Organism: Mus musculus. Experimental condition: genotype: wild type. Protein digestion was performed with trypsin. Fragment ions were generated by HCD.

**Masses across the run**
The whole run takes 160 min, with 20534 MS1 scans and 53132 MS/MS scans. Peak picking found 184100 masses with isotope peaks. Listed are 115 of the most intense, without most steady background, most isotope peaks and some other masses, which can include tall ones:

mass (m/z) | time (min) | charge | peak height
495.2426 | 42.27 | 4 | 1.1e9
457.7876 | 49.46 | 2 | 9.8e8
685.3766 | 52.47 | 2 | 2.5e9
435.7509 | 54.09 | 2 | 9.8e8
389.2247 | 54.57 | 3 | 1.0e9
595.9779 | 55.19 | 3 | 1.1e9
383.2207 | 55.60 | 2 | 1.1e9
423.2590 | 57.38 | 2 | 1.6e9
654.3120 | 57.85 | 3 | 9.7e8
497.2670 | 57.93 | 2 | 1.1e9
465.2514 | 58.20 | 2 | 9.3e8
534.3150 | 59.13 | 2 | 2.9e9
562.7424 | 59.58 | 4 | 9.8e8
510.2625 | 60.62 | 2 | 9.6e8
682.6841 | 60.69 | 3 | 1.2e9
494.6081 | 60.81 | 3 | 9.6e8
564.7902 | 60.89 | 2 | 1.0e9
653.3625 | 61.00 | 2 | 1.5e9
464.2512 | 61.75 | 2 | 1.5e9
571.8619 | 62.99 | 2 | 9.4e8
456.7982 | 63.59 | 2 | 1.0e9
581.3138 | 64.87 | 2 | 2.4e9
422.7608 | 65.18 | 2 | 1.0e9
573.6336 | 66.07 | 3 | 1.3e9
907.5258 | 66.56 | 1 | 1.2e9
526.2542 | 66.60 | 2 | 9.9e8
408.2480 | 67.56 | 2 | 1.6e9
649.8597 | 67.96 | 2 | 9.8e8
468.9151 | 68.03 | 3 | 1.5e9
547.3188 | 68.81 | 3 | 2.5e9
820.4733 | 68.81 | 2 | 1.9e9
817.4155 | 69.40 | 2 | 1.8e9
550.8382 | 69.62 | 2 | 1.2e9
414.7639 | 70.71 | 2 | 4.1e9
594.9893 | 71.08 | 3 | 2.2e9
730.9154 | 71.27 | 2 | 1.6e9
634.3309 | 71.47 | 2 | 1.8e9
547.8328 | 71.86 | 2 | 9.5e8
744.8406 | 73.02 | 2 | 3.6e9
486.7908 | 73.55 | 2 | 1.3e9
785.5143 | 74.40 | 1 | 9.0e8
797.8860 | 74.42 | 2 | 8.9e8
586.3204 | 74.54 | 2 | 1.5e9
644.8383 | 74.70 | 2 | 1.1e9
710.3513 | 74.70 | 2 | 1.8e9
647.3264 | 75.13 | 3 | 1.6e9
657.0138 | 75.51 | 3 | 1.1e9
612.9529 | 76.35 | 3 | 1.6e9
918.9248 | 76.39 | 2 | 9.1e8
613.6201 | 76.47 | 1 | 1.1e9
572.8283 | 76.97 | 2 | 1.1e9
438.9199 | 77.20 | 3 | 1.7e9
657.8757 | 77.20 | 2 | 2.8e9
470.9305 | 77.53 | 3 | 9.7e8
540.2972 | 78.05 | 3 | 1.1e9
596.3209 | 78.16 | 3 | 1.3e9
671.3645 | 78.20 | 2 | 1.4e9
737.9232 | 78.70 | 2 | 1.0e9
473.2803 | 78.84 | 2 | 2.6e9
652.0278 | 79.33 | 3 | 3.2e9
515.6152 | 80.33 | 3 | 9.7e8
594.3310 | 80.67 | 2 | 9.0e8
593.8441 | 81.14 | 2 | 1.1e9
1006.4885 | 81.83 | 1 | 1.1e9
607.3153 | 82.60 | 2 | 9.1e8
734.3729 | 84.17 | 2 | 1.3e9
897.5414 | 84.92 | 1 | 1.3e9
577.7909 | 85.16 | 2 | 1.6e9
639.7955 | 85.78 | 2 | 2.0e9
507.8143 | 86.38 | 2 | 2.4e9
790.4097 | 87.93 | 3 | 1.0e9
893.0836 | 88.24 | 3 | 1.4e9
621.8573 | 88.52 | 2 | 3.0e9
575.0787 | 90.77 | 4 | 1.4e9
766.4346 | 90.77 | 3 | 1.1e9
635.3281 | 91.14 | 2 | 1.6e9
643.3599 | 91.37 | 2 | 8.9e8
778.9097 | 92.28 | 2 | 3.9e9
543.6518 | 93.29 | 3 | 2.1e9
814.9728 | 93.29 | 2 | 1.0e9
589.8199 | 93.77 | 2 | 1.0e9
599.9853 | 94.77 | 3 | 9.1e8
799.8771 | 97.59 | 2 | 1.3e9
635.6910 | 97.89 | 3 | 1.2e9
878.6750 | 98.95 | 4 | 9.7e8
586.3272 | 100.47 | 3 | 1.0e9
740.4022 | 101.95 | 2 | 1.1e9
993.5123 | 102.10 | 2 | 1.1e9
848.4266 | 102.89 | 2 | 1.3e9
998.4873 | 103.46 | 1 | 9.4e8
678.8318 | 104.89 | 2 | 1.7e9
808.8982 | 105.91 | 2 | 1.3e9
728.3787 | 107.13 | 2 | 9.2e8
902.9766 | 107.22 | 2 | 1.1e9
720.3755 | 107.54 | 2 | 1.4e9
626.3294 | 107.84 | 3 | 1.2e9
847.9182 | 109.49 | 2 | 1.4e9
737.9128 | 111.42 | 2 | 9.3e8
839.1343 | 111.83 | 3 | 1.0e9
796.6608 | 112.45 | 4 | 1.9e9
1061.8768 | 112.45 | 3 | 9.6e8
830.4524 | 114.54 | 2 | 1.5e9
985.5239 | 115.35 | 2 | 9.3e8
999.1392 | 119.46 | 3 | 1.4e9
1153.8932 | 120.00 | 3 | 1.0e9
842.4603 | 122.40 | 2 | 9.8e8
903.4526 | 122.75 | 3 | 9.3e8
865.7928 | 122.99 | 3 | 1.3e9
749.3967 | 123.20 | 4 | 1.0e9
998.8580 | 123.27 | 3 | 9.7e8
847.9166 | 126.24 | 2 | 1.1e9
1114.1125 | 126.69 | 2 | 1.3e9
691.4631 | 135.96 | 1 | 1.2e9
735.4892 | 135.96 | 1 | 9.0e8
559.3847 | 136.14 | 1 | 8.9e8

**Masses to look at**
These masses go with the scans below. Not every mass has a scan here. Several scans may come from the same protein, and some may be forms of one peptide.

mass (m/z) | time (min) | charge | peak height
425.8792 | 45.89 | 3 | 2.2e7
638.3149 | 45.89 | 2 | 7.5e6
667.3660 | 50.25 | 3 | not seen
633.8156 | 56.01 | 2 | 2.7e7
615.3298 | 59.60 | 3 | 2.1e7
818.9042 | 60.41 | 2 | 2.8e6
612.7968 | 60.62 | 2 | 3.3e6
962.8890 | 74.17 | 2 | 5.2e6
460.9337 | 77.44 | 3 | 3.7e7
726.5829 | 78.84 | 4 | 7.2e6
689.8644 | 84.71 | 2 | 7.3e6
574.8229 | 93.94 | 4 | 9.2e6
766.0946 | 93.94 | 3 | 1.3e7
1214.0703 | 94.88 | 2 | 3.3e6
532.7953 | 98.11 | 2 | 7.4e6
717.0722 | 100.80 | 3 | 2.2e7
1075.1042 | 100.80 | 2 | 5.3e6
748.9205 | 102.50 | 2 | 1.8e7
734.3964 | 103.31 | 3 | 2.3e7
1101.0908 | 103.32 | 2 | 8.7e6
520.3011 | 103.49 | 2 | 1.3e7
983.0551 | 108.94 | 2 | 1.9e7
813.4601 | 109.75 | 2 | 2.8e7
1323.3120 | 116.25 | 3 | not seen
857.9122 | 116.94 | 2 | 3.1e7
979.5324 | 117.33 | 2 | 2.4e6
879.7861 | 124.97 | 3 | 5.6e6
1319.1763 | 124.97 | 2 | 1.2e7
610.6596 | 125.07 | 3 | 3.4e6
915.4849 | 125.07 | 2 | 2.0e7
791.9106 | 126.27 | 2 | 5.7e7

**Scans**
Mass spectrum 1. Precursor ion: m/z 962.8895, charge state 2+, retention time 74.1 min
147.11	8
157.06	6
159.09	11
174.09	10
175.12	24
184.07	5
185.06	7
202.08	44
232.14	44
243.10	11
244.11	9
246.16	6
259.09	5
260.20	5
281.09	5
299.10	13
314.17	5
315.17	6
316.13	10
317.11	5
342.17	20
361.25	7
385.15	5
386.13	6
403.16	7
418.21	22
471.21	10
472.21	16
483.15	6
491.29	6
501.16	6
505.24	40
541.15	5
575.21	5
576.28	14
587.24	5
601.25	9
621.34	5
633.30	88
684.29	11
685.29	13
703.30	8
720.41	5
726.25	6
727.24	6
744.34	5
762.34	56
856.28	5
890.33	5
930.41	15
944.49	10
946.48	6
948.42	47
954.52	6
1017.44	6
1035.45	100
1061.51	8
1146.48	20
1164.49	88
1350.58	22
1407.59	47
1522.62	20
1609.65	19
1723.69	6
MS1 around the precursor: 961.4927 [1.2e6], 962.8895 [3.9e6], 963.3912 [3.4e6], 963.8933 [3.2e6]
Peaks accounted for:
y1 175.12
y2 232.14
y4 418.21
y5 505.24
y6 576.28
y7 633.30
y8 762.34
y9 948.42
y10 1035.45
y11 1164.49
y12 1350.58
y13 1407.59
y14 1522.62
y15 1609.65
y16 1723.69
b2 202.08
b3 316.13
b4 403.16
b6 575.21
b8 890.33
y8-H2O 744.34
y9-H2O 930.41
y10-H2O 1017.44
y11-H2O 1146.48
b2-H2O 184.07
b2-NH3 185.06
b3-NH3 299.10
b4-H2O 385.15
b4-NH3 386.13
b5-NH3 501.16
a2 174.09
internal NSD 317.11
W immonium 159.09
Plausible peptides:
#1 NSNSDGWESWEGASGEGR [0.99]
Source protein: ADP-ribosylation factor GTPase-activating protein 1 (Arfgap1, Q9EPJ9)

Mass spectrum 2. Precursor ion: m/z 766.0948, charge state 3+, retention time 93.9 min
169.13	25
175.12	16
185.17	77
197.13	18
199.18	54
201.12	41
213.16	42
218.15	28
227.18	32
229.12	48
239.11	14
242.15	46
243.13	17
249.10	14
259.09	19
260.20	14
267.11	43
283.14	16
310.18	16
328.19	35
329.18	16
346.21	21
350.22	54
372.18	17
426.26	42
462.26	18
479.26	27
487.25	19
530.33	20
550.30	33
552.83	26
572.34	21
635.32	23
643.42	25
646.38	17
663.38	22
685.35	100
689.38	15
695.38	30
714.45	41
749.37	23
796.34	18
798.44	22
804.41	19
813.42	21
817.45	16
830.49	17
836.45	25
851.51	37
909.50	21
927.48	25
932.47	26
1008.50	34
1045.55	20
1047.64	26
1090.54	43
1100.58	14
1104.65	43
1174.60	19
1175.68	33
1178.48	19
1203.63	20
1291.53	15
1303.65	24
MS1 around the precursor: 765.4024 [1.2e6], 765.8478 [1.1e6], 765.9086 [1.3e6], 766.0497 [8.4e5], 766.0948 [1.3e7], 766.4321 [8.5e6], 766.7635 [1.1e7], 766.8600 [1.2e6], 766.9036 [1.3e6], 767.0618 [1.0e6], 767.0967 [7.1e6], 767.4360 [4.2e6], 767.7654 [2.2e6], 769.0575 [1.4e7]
Peaks accounted for:
y2 218.15
y3 346.21
y5 530.33
y6 643.42
y7 714.45
y8 851.51
y8^2 426.26
y10 1047.64
y11 1104.65
y11^2 552.83
y12 1175.68
y16^2 817.45
y18^2 909.50
y20^3 695.38
b2 213.16
b3 350.22
b4 479.26
b5 550.30
b6 663.38
b9 1008.50
y2-NH3 201.12
y3-NH3 329.18
a2 185.17
internal PV-CO 169.13
internal PV 197.13
internal HE-CO 239.11
internal IQ 242.15
internal EL 243.13
internal HE-H2O 249.10
internal EE 259.09
internal HE 267.11
internal EEL 372.18
Plausible peptides:
#1 LVHEALSEELAGPVHALAIQAK [0.99]
Source protein: BolA-like protein 1 (Bola1, Q9D8S9)

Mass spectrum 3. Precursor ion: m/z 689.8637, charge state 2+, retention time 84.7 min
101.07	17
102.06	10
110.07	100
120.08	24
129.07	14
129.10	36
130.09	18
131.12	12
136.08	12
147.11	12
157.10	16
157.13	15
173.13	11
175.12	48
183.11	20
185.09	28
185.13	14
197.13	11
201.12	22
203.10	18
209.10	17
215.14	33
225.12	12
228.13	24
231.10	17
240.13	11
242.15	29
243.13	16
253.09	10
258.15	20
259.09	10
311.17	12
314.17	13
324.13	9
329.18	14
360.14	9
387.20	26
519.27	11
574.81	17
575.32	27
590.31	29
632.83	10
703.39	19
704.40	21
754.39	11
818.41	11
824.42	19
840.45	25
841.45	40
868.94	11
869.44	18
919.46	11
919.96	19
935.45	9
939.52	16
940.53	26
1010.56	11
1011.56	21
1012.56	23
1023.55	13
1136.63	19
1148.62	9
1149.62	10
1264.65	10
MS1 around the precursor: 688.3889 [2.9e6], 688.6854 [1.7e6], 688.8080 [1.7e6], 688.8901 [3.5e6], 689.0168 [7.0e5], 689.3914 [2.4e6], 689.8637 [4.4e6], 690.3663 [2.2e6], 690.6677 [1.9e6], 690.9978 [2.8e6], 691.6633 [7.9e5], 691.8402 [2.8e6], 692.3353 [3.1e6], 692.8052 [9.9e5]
Peaks accounted for:
y1 147.11
y5 590.31
y7 824.42
b2 243.13
b3 314.17
y1-H2O 129.10
y1-NH3 130.09
y2-NH3 258.15
y8-NH3 935.45
b2-H2O 225.12
a1 102.06
a2 215.14
Q immonium 101.07
F immonium 120.08
Plausible peptides:
#1 ELALQSFDTVQK [0.90]
Source protein: ATP-dependent DNA helicase DDX31 (Ddx31, Q6NZQ2)
Probably co-isolated: AGVTTEEIDHAVHLAC[Carbamidomethyl]IAR [z=3] - b2 129.07, y1 175.12, b3 228.13, b4 329.18, y4 519.27, y6 703.39, y7 840.45, y8 939.52, y9 1010.56

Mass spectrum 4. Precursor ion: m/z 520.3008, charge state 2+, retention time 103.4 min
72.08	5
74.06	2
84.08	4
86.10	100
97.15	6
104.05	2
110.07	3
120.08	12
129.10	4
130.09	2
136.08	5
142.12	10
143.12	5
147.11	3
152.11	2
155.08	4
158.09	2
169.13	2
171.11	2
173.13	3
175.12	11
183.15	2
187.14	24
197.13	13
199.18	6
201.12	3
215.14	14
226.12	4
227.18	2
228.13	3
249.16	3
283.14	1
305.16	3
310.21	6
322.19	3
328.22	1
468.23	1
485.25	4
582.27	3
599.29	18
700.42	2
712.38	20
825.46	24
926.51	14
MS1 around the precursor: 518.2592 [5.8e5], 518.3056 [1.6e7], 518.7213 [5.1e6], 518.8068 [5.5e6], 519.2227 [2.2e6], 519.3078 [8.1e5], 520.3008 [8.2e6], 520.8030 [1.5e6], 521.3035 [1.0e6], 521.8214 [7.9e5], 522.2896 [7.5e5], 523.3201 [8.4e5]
Peaks accounted for:
y1 175.12
y2 322.19
y3 485.25
y4 599.29
y5 712.38
y6 825.46
y7 926.51
b2 215.14
b3 328.22
y1-NH3 158.09
y2-NH3 305.16
y3-NH3 468.23
y4-NH3 582.27
b2-H2O 197.13
b3-H2O 310.21
a2 187.14
internal LL-CO 199.18
internal LL 227.18
internal LN 228.13
T immonium 74.06
L/I immonium 86.10
F immonium 120.08
Y immonium 136.08
Plausible peptides:
#1 ITLLNYFR [0.99]
Source protein: Serine/threonine-protein kinase PLK1 (Plk1, Q07832)

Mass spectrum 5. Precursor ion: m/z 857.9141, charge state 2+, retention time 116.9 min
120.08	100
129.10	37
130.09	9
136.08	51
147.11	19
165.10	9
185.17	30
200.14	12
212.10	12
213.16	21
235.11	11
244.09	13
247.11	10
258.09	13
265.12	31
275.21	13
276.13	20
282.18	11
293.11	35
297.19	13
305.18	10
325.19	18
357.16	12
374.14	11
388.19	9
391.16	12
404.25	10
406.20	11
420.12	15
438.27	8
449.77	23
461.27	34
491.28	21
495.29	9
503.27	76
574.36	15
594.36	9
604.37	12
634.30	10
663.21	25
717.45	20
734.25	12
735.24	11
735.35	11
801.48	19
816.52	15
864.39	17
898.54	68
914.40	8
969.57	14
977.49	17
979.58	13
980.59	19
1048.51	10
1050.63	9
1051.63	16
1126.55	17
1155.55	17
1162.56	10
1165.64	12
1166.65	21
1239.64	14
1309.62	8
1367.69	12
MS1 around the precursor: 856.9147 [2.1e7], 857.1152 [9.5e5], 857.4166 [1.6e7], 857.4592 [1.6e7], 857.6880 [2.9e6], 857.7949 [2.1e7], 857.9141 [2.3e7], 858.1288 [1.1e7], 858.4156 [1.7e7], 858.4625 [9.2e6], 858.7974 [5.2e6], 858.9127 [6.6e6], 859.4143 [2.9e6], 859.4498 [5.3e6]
Peaks accounted for:
y1 147.11
y4 503.27
y5 634.30
y6 735.35
y7 864.39
y8 977.49
y9 1048.51
y10 1162.56
b2 293.11
b3 406.20
b11 1309.62
y1-H2O 129.10
y1-NH3 130.09
b3-H2O 388.19
a2 265.12
internal PC[Carbamidomethyl]V 357.16
F immonium 120.08
Y immonium 136.08
Plausible peptides:
#1 EYLFNAIETMPC[Carbamidomethyl]VK [0.99]
Source protein: Ribonucleoside-diphosphate reductase subunit M2 (Rrm2, P11157)

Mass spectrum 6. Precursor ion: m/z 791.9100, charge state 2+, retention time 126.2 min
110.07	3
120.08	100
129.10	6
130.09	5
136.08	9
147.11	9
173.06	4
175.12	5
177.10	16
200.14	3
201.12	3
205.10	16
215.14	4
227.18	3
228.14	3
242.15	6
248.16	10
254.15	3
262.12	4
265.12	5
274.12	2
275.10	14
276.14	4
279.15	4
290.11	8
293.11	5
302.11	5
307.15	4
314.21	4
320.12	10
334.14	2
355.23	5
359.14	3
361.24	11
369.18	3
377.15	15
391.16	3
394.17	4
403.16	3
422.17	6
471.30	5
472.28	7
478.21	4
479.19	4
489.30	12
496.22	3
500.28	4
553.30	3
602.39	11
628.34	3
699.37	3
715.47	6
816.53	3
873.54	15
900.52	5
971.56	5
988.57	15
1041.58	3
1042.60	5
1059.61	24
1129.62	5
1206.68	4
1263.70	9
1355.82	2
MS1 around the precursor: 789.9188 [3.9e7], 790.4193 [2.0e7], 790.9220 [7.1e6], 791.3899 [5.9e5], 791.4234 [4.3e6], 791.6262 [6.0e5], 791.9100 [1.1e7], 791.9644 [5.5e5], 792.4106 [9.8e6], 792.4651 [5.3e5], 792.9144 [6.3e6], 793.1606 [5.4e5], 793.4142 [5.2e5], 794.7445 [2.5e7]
Peaks accounted for:
y1 147.11
y2 248.16
y3 361.24
y4 489.30
y5 602.39
y6 715.47
y7 816.53
y8 873.54
y9 988.57
y10 1059.61
y11 1206.68
y12 1263.70
b2 173.06
b3 320.12
b4 377.15
y1-H2O 129.10
y1-NH3 130.09
y4-H2O 471.30
y4-NH3 472.28
b3-H2O 302.11
b4-H2O 359.14
internal GF-CO 177.10
internal GF 205.10
internal TL 215.14
internal LL 227.18
internal LQ 242.15
internal GFG 262.12
internal GFA 276.14
internal FAD 334.14
internal LLQ 355.23
internal GFAD 391.16
F immonium 120.08
Plausible peptides:
#1 DGFGFADGTLLQLTK [0.99]
Source protein: Ectonucleoside triphosphate diphosphohydrolase 5 (Entpd5, Q9WUZ9)

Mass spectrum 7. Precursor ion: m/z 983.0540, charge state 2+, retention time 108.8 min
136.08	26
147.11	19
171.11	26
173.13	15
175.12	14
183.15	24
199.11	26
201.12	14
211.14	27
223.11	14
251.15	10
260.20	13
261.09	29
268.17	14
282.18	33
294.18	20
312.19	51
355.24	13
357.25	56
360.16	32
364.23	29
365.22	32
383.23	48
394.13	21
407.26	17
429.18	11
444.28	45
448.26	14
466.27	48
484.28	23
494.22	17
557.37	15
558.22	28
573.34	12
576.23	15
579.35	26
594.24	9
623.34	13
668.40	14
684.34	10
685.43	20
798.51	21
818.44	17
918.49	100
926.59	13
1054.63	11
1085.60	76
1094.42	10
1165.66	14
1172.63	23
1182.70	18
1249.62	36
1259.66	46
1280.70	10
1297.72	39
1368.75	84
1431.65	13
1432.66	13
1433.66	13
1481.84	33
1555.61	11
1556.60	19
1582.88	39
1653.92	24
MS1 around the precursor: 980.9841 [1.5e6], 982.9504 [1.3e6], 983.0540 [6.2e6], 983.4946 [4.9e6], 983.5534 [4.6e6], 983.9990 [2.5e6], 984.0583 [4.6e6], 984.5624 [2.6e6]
Peaks accounted for:
y1 147.11
y2 260.20
y3 357.25
y4 444.28
y5 557.37
y6 685.43
y7 798.51
y9 1054.63
y10 1182.70
y11 1297.72
y12 1368.75
y13 1481.84
y14 1582.88
y15 1653.92
b2 199.11
b3 312.19
b4 383.23
b5 484.28
b7 668.40
b12 1280.70
y10-NH3 1165.66
b3-H2O 294.18
b4-H2O 365.22
b5-H2O 466.27
b6-H2O 579.35
a2 171.11
a4 355.24
internal LS-CO 173.13
internal PL-CO 183.15
internal LS 201.12
internal PL 211.14
internal PLA 282.18
Plausible peptides:
#1 TPLATIADQQQLQLSPLK [0.99]
Source protein: Ribonucleoside-diphosphate reductase subunit M2 (Rrm2, P11157)

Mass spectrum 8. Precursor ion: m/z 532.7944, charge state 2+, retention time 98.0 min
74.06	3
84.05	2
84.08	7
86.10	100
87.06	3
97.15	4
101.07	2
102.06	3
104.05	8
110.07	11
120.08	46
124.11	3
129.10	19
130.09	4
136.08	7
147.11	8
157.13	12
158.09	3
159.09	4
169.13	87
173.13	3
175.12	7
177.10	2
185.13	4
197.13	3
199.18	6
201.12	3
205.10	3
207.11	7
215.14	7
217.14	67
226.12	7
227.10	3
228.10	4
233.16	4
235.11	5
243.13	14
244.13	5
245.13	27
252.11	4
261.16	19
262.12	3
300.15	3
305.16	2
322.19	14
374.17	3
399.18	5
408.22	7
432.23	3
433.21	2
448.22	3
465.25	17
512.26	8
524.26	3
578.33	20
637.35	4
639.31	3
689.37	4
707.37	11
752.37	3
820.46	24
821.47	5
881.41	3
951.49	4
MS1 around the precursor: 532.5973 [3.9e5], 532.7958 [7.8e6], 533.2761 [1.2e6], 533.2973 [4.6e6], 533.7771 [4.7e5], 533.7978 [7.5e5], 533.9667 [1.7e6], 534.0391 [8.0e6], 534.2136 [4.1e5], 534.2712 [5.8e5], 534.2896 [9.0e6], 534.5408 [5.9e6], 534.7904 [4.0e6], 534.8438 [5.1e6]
Peaks accounted for:
y1 147.11
y2 261.16
y3 408.22
y4 465.25
y5 578.33
y6 707.37
y7 820.46
y8 951.49
b2 245.13
y1-H2O 129.10
y1-NH3 130.09
y2-NH3 244.13
y4-NH3 448.22
y6-H2O 689.37
a2 217.14
internal GF-CO 177.10
internal GF 205.10
internal LE-CO 215.14
internal LE 243.13
internal FN 262.12
internal ELG 300.15
internal MLE 374.17
internal LGFN 432.23
E-H2O immonium 84.05
K-NH3 immonium 84.08
L/I immonium 86.10
N immonium 87.06
E immonium 102.06
M immonium 104.05
F immonium 120.08
Plausible peptides:
#1 LMLELGFNK [0.99]
Source protein: Ribonucleoside-diphosphate reductase subunit M2 (Rrm2, P11157)

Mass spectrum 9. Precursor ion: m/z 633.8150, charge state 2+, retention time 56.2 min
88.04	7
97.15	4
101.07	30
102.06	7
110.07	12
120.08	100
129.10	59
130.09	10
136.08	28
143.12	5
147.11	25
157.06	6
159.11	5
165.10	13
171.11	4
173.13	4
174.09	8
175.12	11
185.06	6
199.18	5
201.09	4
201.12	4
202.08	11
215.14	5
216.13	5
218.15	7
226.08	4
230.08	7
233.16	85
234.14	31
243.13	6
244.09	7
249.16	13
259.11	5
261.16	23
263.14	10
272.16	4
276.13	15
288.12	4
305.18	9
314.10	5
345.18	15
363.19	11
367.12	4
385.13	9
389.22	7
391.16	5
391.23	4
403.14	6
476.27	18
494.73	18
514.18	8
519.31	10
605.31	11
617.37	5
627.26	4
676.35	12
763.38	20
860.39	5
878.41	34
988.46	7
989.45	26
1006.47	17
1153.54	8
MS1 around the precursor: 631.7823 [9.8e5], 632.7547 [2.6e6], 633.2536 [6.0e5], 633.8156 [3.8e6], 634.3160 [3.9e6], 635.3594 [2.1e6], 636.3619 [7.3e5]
Peaks accounted for:
y1 147.11
y2 234.14
y3 363.19
y4 476.27
y5 605.31
y6 676.35
y7 763.38
y8 878.41
y9 1006.47
y10 1153.54
b2 261.16
b3 389.22
y1-H2O 129.10
y1-NH3 130.09
y2-H2O 216.13
y3-H2O 345.18
y9-H2O 988.46
y9-NH3 989.45
y9-H2O^2 494.73
a2 233.16
internal AE 201.09
internal EL-CO 215.14
internal EL 243.13
internal QD 244.09
internal FQ 276.13
internal SAE 288.12
internal FQD 391.16
internal DSAE 403.14
D immonium 88.04
Q immonium 101.07
E immonium 102.06
F immonium 120.08
Plausible peptides:
#1 IFQDSAELESK [0.99]
Source protein: Ribonucleoside-diphosphate reductase subunit M2 (Rrm2, P11157)

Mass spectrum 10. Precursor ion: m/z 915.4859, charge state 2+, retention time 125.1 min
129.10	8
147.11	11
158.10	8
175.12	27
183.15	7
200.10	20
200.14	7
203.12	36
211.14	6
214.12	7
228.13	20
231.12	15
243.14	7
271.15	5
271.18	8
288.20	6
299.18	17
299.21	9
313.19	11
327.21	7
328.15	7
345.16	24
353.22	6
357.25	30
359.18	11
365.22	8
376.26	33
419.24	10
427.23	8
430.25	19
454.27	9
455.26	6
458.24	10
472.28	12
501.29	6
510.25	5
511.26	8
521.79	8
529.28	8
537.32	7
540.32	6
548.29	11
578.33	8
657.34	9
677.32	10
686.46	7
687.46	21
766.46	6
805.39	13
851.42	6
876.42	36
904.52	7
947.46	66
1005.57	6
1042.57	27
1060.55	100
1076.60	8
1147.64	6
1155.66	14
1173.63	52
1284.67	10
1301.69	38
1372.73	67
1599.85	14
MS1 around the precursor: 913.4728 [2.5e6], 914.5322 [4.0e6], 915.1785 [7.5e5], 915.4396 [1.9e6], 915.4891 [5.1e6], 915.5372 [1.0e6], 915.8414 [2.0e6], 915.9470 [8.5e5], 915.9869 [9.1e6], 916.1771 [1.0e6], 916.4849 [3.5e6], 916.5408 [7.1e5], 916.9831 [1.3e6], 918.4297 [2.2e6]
Peaks accounted for:
y1 175.12
y2 288.20
y3 419.24
y4 548.29
y5 677.32
y6 805.39
y7 876.42
y8 947.46
y9 1060.55
y10 1173.63
y11 1301.69
y12 1372.73
y15 1599.85
b2 231.12
b4 345.16
b5 458.24
b6 529.28
b7 657.34
y11-NH3 1284.67
a2 203.12
internal AQ 200.10
internal VGG 214.12
internal GGI 228.13
internal IAQ 313.19
internal VGGI 327.21
Plausible peptides:
#1 MVGGIAQIIAAQEEMLR [0.99]
Source protein: Talin-1 (Tln1, P26039)

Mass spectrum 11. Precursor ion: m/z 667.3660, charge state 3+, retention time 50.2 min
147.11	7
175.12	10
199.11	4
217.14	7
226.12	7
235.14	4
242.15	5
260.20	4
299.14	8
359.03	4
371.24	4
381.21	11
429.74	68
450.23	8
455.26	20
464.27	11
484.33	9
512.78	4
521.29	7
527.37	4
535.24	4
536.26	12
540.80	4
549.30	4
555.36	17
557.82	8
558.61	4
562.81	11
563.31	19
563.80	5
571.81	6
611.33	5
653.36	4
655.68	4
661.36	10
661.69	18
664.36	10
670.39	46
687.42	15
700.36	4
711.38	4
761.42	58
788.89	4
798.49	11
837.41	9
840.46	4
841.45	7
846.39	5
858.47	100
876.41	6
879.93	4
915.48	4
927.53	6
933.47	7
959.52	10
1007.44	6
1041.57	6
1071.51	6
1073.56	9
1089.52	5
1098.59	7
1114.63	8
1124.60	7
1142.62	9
Peaks accounted for:
y1 175.12
y4 450.23
y6 664.36
y7 761.42
y7^2 381.21
y8 858.47
y8^2 429.74
y9 959.52
y10 1073.56
b3 371.24
b4 484.33
b5 555.36
b6 670.39
b7 798.49
b8 927.53
b8^2 464.27
b9 1041.57
b9^2 521.29
b10 1142.62
b10^2 571.81
y8-H2O 840.46
y8-NH3 841.45
b6-NH3 653.36
b8-H2O^2 455.26
b9-NH3^2 512.78
b10-H2O 1124.60
b10-H2O^2 562.81
b11-H2O^2 611.33
a5 527.37
a10 1114.63
parent-H2O^3 661.36
parent-NH3^3 661.69
internal TP 199.11
Plausible peptides:
#1 RLTLADKENTPPTLSSTR [0.99]
Source protein: Ribonucleoside-diphosphate reductase subunit M2 (Rrm2, P11157)

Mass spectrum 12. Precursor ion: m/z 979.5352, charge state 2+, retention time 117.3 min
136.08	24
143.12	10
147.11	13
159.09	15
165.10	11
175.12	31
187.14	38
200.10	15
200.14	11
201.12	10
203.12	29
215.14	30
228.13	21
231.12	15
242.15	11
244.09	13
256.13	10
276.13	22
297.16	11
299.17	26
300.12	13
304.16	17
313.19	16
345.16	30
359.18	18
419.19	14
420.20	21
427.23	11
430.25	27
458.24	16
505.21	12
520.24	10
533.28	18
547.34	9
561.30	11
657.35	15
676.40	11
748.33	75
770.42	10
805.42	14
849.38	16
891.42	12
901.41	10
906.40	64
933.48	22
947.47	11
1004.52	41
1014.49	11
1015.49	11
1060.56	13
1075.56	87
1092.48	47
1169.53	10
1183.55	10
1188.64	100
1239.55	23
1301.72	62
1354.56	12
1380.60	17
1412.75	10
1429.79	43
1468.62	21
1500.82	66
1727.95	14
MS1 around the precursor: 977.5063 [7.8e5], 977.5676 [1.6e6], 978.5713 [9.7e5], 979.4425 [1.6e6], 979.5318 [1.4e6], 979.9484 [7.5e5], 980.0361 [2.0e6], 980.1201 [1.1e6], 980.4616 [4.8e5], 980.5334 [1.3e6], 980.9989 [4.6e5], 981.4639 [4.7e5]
Compared with scan 10, this peptide measures about 128.10 Da heavier. Shared peaks include that scan's b2, b4 and b5. Moved by the same mass: that scan's y3 to 547.34 (y4 here), y5 to 805.42 (y6 here), y6 to 933.48 (y7 here), y7 to 1004.52 (y8 here), y8 to 1075.56 (y9 here).
Peaks accounted for:
y1 147.11
y4 547.34
y6 805.42
y7 933.48
y8 1004.52
y9 1075.56
y10 1188.64
y11 1301.72
y12 1429.79
y13 1500.82
y16 1727.95
b2 231.12
b4 345.16
b5 458.24
b8 770.42
y12-NH3 1412.75
a2 203.12
internal AQ 200.10
internal GGI 228.13
internal QI 242.15
internal GGIA 299.17
internal IAQ 313.19
Plausible peptides:
#1 MVGGIAQIIAAQEEMLRK [0.99]
Source protein: Talin-1 (Tln1, P26039)

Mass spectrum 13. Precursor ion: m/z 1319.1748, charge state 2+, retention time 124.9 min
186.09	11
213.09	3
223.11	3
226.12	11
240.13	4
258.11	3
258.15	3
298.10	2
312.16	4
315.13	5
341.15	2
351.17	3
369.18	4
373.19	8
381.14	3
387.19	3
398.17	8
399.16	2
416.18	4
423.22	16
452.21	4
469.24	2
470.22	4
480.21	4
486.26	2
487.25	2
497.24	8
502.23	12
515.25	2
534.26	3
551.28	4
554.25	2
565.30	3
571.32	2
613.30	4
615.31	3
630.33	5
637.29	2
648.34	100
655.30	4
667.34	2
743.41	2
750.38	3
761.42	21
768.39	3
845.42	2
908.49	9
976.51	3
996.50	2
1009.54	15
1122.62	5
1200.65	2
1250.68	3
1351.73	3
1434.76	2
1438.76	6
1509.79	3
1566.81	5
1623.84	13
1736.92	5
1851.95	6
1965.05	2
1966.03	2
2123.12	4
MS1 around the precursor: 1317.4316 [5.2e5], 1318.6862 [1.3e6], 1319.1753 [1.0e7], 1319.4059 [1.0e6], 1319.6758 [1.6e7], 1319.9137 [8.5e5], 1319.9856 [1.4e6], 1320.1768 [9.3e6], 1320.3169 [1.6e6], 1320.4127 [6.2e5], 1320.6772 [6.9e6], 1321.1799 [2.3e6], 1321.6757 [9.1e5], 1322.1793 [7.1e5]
Peaks accounted for:
y3 423.22
y4 551.28
y5 648.34
y6 761.42
y7 908.49
y8 1009.54
y9 1122.62
y10 1250.68
y11 1351.73
y12 1438.76
y13 1509.79
y14 1566.81
y15 1623.84
y16 1736.92
y17 1851.95
y20 2123.12
b2 186.09
b3 315.13
b4 416.18
b5 515.25
y2-H2O 258.15
y4-NH3 534.26
y5-H2O 630.33
y6-H2O 743.41
b3-NH3 298.10
b4-H2O 398.17
b5-H2O 497.24
b6-H2O 554.25
b7-H2O 655.30
b8-H2O 768.39
b10-H2O 996.50
a5 487.25
internal PQ 226.12
internal QE 258.11
internal PQF 373.19
internal ETVG 387.19
internal PQFE 502.23
Plausible peptides:
#1 GQETVGTLDLGGASTQITFLPQFEK [0.99]
Source protein: Ectonucleoside triphosphate diphosphohydrolase 5 (Entpd5, Q9WUZ9)

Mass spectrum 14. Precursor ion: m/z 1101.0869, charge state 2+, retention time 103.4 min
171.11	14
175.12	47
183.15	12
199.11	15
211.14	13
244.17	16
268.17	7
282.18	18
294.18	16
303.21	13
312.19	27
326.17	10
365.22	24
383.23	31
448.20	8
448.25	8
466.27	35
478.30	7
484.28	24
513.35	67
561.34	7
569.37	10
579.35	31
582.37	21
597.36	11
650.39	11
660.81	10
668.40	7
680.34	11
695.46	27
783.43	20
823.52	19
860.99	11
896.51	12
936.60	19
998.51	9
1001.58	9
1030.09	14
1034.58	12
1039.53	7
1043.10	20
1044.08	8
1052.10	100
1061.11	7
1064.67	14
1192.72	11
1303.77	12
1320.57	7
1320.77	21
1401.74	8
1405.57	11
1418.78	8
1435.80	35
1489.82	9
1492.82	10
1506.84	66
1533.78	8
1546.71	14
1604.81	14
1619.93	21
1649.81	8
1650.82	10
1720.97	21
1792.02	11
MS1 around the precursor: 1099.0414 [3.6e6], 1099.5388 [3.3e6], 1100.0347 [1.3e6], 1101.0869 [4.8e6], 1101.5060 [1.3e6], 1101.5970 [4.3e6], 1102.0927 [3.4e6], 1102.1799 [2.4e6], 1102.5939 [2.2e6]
Relative to scan 7, this peptide measures about 236.07 Da heavier. Shared peaks include that scan's b2, b3, b4, b5 and b7. Shifted by that mass: scan 7's y4 to 680.34 (y5 here), y7 to 1034.58 (y8 here), y11 to 1533.78 (y12 here), y12 to 1604.81 (y13 here).
Peaks accounted for:
y1 175.12
y2 303.21
y4 513.35
y5 680.34
y8 1034.58
y12 1533.78
y13 1604.81
b2 199.11
b3 312.19
b4 383.23
b5 484.28
b6 597.36
b7 668.40
b8 783.43
y5-H3PO4 582.37
y6-H3PO4 695.46
y7-H3PO4 823.52
y8-H3PO4 936.60
y10-H3PO4 1192.72
y11-H3PO4 1320.77
y11-NH3 1401.74
y12-H3PO4 1435.80
y13-H3PO4 1506.84
y14-H3PO4 1619.93
y15-H3PO4 1720.97
y15-H3PO4^2 860.99
y16-H3PO4 1792.02
y16-H3PO4^2 896.51
y18-H3PO4^2 1001.58
b3-H2O 294.18
b4-H2O 365.22
b5-H2O 466.27
b6-H2O 579.35
b7-H2O 650.39
a2 171.11
a6 569.37
parent-H3PO4^2 1052.10
internal PL-CO 183.15
internal PL 211.14
internal PLA 282.18
Plausible peptides:
#1 TPLATIADQQQLQLS[Phospho]PLKR [0.99]
Source protein: Ribonucleoside-diphosphate reductase subunit M2 (Rrm2, P11157)

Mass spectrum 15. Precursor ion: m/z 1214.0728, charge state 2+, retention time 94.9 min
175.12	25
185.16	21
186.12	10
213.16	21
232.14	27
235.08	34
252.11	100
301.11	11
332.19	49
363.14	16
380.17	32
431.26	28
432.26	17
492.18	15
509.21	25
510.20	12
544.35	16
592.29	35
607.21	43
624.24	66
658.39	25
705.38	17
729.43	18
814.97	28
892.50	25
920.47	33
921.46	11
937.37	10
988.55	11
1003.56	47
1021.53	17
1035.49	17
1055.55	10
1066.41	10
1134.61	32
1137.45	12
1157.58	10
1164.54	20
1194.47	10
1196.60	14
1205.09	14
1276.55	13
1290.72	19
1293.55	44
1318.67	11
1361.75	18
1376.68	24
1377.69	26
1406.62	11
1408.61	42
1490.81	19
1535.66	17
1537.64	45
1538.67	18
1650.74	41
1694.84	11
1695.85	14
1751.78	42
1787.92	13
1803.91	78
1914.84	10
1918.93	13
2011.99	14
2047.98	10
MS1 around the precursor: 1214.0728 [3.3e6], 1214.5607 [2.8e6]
Peaks accounted for:
y3 332.19
y4 431.26
y5 544.35
y6 658.39
y7 729.43
y8 892.50
y9 1021.53
y10 1134.61
y12 1290.72
y13 1361.75
y17 1803.91
y18 1918.93
y19 2047.98
b2 252.11
b3 380.17
b4 509.21
b5 624.24
b8 937.37
b9 1066.41
b10 1137.45
b11 1194.47
b12 1293.55
b13 1406.62
b14 1535.66
b2-NH3 235.08
b3-NH3 363.14
b4-NH3 492.18
b5-NH3 607.21
internal VL-CO 185.16
internal VL 213.16
internal HQED 510.20
Plausible peptides:
#1 NHQEDPSEEAGVLEYANLVGQK [0.99]
Source protein: Arginyl-tRNA--protein transferase 1 (Ate1, Q9Z2A5)

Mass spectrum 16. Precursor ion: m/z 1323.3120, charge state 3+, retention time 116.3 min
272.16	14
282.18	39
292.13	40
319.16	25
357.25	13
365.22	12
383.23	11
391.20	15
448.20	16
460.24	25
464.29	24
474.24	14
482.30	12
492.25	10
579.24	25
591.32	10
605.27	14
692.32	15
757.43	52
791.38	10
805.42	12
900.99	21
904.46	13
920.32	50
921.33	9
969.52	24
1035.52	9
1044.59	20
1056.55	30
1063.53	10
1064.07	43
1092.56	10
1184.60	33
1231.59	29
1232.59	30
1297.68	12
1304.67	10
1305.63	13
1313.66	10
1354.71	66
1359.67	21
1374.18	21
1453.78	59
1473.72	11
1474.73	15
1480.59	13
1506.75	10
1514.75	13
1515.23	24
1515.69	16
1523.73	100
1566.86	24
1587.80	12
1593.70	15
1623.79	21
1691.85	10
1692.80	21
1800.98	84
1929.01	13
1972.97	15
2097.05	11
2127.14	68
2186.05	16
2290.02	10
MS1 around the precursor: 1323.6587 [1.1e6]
Peaks accounted for:
y7 757.43
y9 969.52
y10 1056.55
y11 1184.60
y12 1297.68
y13 1354.71
y14 1453.78
y15 1566.86
y17 1800.98
y17^2 900.99
y20 2127.14
y20^2 1064.07
y26^2 1374.18
y29^2 1523.73
y31^2 1623.79
b5 591.32
y29-NH3^2 1515.23
b3-H2O 282.18
b7-H2O 791.38
b8-H2O 904.46
internal YQ 292.13
internal VYQ 391.20
Plausible peptides:
#1 VTVYQMSLPSDSTGMEDPTQPHIVGIQSPDQQAALAR [0.90]
Source protein: Evolutionarily conserved signaling intermediate in Toll pathway, mitochondrial (Ecsit, Q9QZH6)

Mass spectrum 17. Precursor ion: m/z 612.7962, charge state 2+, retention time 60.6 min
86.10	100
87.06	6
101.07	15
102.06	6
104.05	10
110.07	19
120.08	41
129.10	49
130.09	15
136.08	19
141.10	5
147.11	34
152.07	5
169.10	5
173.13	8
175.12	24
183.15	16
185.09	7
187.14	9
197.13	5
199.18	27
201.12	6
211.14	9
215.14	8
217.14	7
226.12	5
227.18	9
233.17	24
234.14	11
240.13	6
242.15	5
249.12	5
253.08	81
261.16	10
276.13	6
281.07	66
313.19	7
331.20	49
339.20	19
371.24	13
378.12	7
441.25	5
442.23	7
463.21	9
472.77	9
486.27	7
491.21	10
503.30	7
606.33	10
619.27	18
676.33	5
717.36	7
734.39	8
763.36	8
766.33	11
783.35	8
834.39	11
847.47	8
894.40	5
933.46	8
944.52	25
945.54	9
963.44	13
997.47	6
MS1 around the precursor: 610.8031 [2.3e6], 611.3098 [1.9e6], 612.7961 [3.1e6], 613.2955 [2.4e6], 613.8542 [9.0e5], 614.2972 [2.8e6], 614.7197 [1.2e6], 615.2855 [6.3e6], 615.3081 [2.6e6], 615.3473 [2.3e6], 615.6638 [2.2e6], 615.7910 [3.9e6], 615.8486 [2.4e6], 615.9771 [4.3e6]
Peaks accounted for:
y1 147.11
y2 234.14
y3 331.20
y5 606.33
y6 734.39
y7 847.47
y8 944.52
y8^2 472.77
b2 281.07
b3 378.12
b4 491.21
b5 619.27
b6 766.33
b7 894.40
y1-H2O 129.10
y1-NH3 130.09
y3-H2O 313.19
y4-H2O 441.25
y4-NH3 442.23
y6-NH3 717.36
a2 253.08
a4 463.21
internal PL-CO 183.15
internal PS 185.09
internal PL 211.14
internal QP 226.12
internal LQ 242.15
internal QF 276.13
internal PLQ 339.20
internal PLQF 486.27
L/I immonium 86.10
Q immonium 101.07
H immonium 110.07
F immonium 120.08
Plausible peptides:
#1 C[Pyro-carbamidomethyl]HPLQFQPSK [0.75]
#2 anything else [0.25]
Source protein: Arginyl-tRNA--protein transferase 1 (Ate1, Q9Z2A5), if the peptide is right

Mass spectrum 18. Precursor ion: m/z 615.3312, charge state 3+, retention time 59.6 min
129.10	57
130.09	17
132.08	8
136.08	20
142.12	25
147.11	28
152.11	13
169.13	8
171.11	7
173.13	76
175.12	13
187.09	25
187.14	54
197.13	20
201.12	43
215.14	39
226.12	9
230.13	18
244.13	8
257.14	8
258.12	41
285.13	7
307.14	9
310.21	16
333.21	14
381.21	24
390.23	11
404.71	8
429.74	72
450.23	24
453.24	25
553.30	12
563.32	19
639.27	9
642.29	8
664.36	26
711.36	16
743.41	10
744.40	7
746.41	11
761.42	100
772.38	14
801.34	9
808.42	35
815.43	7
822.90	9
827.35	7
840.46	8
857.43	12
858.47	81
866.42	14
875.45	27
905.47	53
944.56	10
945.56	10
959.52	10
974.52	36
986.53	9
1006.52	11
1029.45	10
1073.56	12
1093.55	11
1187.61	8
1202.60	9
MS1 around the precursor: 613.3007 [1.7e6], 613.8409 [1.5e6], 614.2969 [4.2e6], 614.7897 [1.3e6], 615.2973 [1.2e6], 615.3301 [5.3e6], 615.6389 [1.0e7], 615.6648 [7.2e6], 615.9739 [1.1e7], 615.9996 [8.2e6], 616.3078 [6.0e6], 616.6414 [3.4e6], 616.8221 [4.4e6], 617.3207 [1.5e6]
Against scan 11, this peptide measures about 156.10 Da lighter. Recurring here: scan 11's y4, y6, y7, y7^2, y8, y8^2, y9 and y10. Moved by the same mass: that scan's b3 to 215.14 (b2 here), b10 to 986.53 (b9 here).
Peaks accounted for:
y1 175.12
y4 450.23
y5 563.32
y6 664.36
y7 761.42
y7^2 381.21
y8 858.47
y8^2 429.74
y9 959.52
y10 1073.56
y11 1202.60
y15^2 815.43
b2 215.14
b9 986.53
y8-H2O 840.46
y16-NH3^2 857.43
b2-H2O 197.13
b3-H2O 310.21
a2 187.14
internal LS-CO 173.13
internal LS 201.12
internal DK 244.13
Plausible peptides:
#1 LTLADKENTPPTLSSTR [0.99]
Source protein: Ribonucleoside-diphosphate reductase subunit M2 (Rrm2, P11157)

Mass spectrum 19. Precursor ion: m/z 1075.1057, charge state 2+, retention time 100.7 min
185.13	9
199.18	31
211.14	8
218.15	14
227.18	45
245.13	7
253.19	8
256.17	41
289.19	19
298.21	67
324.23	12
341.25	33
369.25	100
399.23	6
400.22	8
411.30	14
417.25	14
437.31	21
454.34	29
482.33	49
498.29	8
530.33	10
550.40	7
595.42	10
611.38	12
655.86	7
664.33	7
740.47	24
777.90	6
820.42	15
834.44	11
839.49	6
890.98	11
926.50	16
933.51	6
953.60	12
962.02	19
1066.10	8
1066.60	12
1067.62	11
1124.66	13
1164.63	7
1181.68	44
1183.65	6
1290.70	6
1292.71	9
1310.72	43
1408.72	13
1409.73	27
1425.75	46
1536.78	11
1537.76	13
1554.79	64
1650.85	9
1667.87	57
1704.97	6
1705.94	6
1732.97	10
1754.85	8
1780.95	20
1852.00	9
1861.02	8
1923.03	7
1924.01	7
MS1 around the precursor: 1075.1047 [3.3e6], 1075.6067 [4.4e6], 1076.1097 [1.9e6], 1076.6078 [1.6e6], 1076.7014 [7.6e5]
Peaks accounted for:
y2 218.15
y3 289.19
y4 417.25
y5 530.33
y7 740.47
y10 1067.62
y11 1124.66
y12 1181.68
y13 1310.72
y13^2 655.86
y14 1425.75
y15 1554.79
y15^2 777.90
y16 1667.87
y16^2 834.44
y17 1780.95
y17^2 890.98
y18 1852.00
y18^2 926.50
y19 1923.03
y19^2 962.02
b2 227.18
b3 298.21
b4 369.25
b5 482.33
b6 595.42
b8 839.49
b14 1409.73
b17 1732.97
b18 1861.02
y4-NH3 400.22
y13-H2O 1292.71
y14-NH3 1408.72
y15-H2O 1536.78
y15-NH3 1537.76
y16-NH3 1650.85
a2 199.18
a4 341.25
a5 454.34
a17 1704.97
parent-H2O^2 1066.10
parent-NH3^2 1066.60
internal LA 185.13
internal PL 211.14
internal LAA 256.17
internal PLL 324.23
Plausible peptides:
#1 LLAALLEDEGGNGRPLLQAAK [0.99]
Source protein: Talin-1 (Tln1, P26039)

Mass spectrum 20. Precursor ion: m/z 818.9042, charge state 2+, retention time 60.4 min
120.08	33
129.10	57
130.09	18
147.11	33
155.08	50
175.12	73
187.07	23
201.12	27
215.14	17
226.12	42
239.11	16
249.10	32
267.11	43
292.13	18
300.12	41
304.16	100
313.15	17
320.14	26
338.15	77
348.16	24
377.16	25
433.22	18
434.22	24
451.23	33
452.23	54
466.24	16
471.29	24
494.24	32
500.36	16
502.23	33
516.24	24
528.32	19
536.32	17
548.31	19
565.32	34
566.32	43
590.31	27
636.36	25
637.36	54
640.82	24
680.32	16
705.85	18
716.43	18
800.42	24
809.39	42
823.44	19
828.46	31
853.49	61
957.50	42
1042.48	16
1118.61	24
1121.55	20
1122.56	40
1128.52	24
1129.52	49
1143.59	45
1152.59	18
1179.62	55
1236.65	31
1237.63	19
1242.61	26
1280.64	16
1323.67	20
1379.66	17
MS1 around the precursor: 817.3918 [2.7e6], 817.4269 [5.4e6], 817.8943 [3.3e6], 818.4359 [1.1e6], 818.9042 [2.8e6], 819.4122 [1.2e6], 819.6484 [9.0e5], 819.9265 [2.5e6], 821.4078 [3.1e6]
Peaks accounted for:
y1 175.12
y2 304.16
y4 516.24
y7 828.46
y8 957.50
y9 1143.59
y10 1280.64
y10^2 640.82
b4 494.24
b5 680.32
a2 201.12
a4 466.24
Plausible peptides:
#1 DIQHWEALKPDER [0.90]
Source protein: Ribonucleoside-diphosphate reductase subunit M2 (Rrm2, P11157)

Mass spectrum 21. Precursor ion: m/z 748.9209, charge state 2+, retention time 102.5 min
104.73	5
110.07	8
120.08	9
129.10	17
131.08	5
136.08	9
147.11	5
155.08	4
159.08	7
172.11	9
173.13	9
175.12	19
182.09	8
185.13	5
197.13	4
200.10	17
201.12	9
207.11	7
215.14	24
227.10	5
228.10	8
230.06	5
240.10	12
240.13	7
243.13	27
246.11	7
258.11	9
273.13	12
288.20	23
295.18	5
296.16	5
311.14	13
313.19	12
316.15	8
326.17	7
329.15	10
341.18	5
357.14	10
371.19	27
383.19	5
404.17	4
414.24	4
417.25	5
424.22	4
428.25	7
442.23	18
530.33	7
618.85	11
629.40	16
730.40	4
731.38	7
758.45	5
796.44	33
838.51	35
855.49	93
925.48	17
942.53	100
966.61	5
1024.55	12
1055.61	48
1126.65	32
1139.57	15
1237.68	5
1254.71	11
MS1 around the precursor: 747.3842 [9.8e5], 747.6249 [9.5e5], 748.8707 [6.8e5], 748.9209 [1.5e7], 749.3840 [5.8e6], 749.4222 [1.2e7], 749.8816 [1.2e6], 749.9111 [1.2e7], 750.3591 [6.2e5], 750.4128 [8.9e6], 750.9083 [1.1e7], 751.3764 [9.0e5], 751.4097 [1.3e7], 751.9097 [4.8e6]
Peaks accounted for:
y1 175.12
y2 288.20
y3 417.25
y4 530.33
y5 629.40
y6 758.45
y7 855.49
y7^2 428.25
y8 942.53
y9 1055.61
y10 1126.65
y11 1254.71
b2 243.13
b3 371.19
b4 442.23
y11-NH3 1237.68
y11-H2O^2 618.85
b4-H2O 424.22
a2 215.14
a4 414.24
internal QA-CO 172.11
internal LS-CO 173.13
internal AL 185.13
internal QA 200.10
internal LS 201.12
internal PE 227.10
internal EQ-H2O 240.10
internal EQ 258.11
internal EQA-H2O 311.14
internal QAL 313.19
internal PEV 326.17
internal EQA 329.15
Plausible peptides:
#1 LEQALSPEVLELR [0.99]
Source protein: BolA-like protein 1 (Bola1, Q9D8S9)

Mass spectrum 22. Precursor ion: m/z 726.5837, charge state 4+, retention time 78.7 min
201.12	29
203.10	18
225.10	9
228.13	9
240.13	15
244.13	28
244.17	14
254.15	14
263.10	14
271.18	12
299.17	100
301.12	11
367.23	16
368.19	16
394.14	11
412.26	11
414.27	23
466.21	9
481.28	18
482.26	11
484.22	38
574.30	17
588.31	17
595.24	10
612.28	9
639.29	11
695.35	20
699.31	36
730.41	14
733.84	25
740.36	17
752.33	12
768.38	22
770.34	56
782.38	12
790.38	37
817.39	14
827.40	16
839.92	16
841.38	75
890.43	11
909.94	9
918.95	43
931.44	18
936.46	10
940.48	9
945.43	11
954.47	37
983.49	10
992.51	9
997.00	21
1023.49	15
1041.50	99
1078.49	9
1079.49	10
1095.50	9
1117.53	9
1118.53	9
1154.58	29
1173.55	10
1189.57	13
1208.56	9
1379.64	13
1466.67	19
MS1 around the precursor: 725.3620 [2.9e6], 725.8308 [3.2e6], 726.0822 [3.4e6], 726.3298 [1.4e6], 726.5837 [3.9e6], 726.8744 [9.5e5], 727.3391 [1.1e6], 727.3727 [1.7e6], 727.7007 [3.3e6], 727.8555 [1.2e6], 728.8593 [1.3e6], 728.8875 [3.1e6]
Peaks accounted for: nothing assigned
Plausible peptides: no confident match

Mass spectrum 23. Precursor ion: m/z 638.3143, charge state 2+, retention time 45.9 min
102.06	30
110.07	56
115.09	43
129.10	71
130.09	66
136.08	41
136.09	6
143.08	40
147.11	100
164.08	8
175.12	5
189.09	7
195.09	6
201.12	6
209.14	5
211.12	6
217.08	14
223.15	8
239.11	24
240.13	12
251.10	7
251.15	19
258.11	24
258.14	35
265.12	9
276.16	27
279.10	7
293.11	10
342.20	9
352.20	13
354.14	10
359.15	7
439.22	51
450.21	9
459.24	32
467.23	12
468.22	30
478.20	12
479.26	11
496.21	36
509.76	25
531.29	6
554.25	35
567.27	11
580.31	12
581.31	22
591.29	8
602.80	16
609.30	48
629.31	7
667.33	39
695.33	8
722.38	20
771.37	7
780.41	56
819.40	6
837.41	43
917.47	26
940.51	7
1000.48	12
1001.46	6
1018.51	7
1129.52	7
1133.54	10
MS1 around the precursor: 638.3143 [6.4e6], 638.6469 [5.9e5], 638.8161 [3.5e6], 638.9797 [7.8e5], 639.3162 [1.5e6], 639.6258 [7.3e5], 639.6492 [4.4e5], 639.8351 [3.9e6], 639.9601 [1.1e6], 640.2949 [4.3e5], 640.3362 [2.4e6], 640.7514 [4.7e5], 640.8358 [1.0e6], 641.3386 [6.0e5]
Peaks accounted for:
y1 147.11
y2 276.16
y3 439.22
y4 554.25
y5 667.33
y6 780.41
y7 917.47
y7^2 459.24
y8 1018.51
y8^2 509.76
y9 1133.54
y9^2 567.27
y10^2 602.80
b2 143.08
b3 258.11
b4 359.15
b5 496.21
b6 609.30
b7 722.38
b8 837.41
b9 1000.48
b10 1129.52
y1-H2O 129.10
y1-NH3 130.09
y2-H2O 258.14
b5-H2O 478.20
b6-H2O 591.29
b8-H2O 819.40
a2 115.09
a5 468.22
a6 581.31
parent-H2O^2 629.31
internal DT-CO 189.09
internal TH-CO 211.12
internal DT 217.08
internal HL-CO 223.15
internal TH 239.11
internal DY-CO 251.10
internal HL 251.15
internal YE-CO 265.12
internal DY 279.10
internal YE 293.11
internal LID 342.20
internal THL 352.20
internal DTH 354.14
internal DTHL 467.23
internal HLID 479.26
E immonium 102.06
H immonium 110.07
Y immonium 136.08
Plausible peptides:
#1 AADTHLIDYEK [0.99]
Source protein: Ectonucleoside triphosphate diphosphohydrolase 5 (Entpd5, Q9WUZ9)

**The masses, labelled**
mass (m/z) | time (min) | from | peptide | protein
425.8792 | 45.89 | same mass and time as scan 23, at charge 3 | AADTHLIDYEK | Entpd5
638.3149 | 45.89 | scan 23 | AADTHLIDYEK | Entpd5
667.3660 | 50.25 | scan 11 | RLTLADKENTPPTLSSTR | Rrm2
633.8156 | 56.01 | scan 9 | IFQDSAELESK | Rrm2
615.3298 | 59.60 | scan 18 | LTLADKENTPPTLSSTR | Rrm2
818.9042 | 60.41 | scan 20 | DIQHWEALKPDER | Rrm2
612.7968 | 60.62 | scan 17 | C[Pyro-carbamidomethyl]HPLQFQPSK (uncertain) | Ate1, if the peptide is right
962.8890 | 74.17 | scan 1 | NSNSDGWESWEGASGEGR | Arfgap1
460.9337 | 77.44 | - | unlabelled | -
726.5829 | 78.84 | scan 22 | unlabelled | -
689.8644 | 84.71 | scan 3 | ELALQSFDTVQK | Ddx31
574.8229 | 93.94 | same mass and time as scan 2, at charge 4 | LVHEALSEELAGPVHALAIQAK | Bola1
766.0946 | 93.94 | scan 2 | LVHEALSEELAGPVHALAIQAK | Bola1
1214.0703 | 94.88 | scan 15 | NHQEDPSEEAGVLEYANLVGQK | Ate1
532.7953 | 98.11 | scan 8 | LMLELGFNK | Rrm2
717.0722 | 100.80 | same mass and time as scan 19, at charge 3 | LLAALLEDEGGNGRPLLQAAK | Tln1
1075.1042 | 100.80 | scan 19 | LLAALLEDEGGNGRPLLQAAK | Tln1
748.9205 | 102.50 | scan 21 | LEQALSPEVLELR | Bola1
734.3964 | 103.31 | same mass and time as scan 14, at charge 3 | TPLATIADQQQLQLS[Phospho]PLKR | Rrm2
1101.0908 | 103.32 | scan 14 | TPLATIADQQQLQLS[Phospho]PLKR | Rrm2
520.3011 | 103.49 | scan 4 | ITLLNYFR | Plk1
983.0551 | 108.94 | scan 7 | TPLATIADQQQLQLSPLK | Rrm2
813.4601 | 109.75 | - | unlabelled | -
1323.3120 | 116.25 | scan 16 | VTVYQMSLPSDSTGMEDPTQPHIVGIQSPDQQAALAR | Ecsit
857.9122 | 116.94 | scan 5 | EYLFNAIETMPC[Carbamidomethyl]VK | Rrm2
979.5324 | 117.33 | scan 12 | MVGGIAQIIAAQEEMLRK | Tln1
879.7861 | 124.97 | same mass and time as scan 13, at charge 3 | GQETVGTLDLGGASTQITFLPQFEK | Entpd5
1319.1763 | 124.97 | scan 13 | GQETVGTLDLGGASTQITFLPQFEK | Entpd5
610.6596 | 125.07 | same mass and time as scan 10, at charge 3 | MVGGIAQIIAAQEEMLR | Tln1
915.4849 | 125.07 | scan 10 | MVGGIAQIIAAQEEMLR | Tln1
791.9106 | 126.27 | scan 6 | DGFGFADGTLLQLTK | Entpd5

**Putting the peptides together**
- Scans 2 and 21: 2 peptides of BolA-like protein 1 (Bola1, Q9D8S9). These scans cover residues 40-52 and 88-109 of its 137 residues.
- Scans 5, 7, 8, 9, 11, 14, 18 and 20: 8 peptides of Ribonucleoside-diphosphate reductase subunit M2 (Rrm2, P11157). These scans cover residues 6-41, 51-61, 113-125, 192-205 and 332-340 of its 390 residues.
- Scans 6, 13 and 23: 3 peptides of Ectonucleoside triphosphate diphosphohydrolase 5 (Entpd5, Q9WUZ9). These scans cover residues 190-214, 335-345 and 388-402 of its 427 residues.
- Scans 10, 12 and 19: 3 peptides of Talin-1 (Tln1, P26039). These scans cover residues 593-613 and 2494-2511 of its 2541 residues.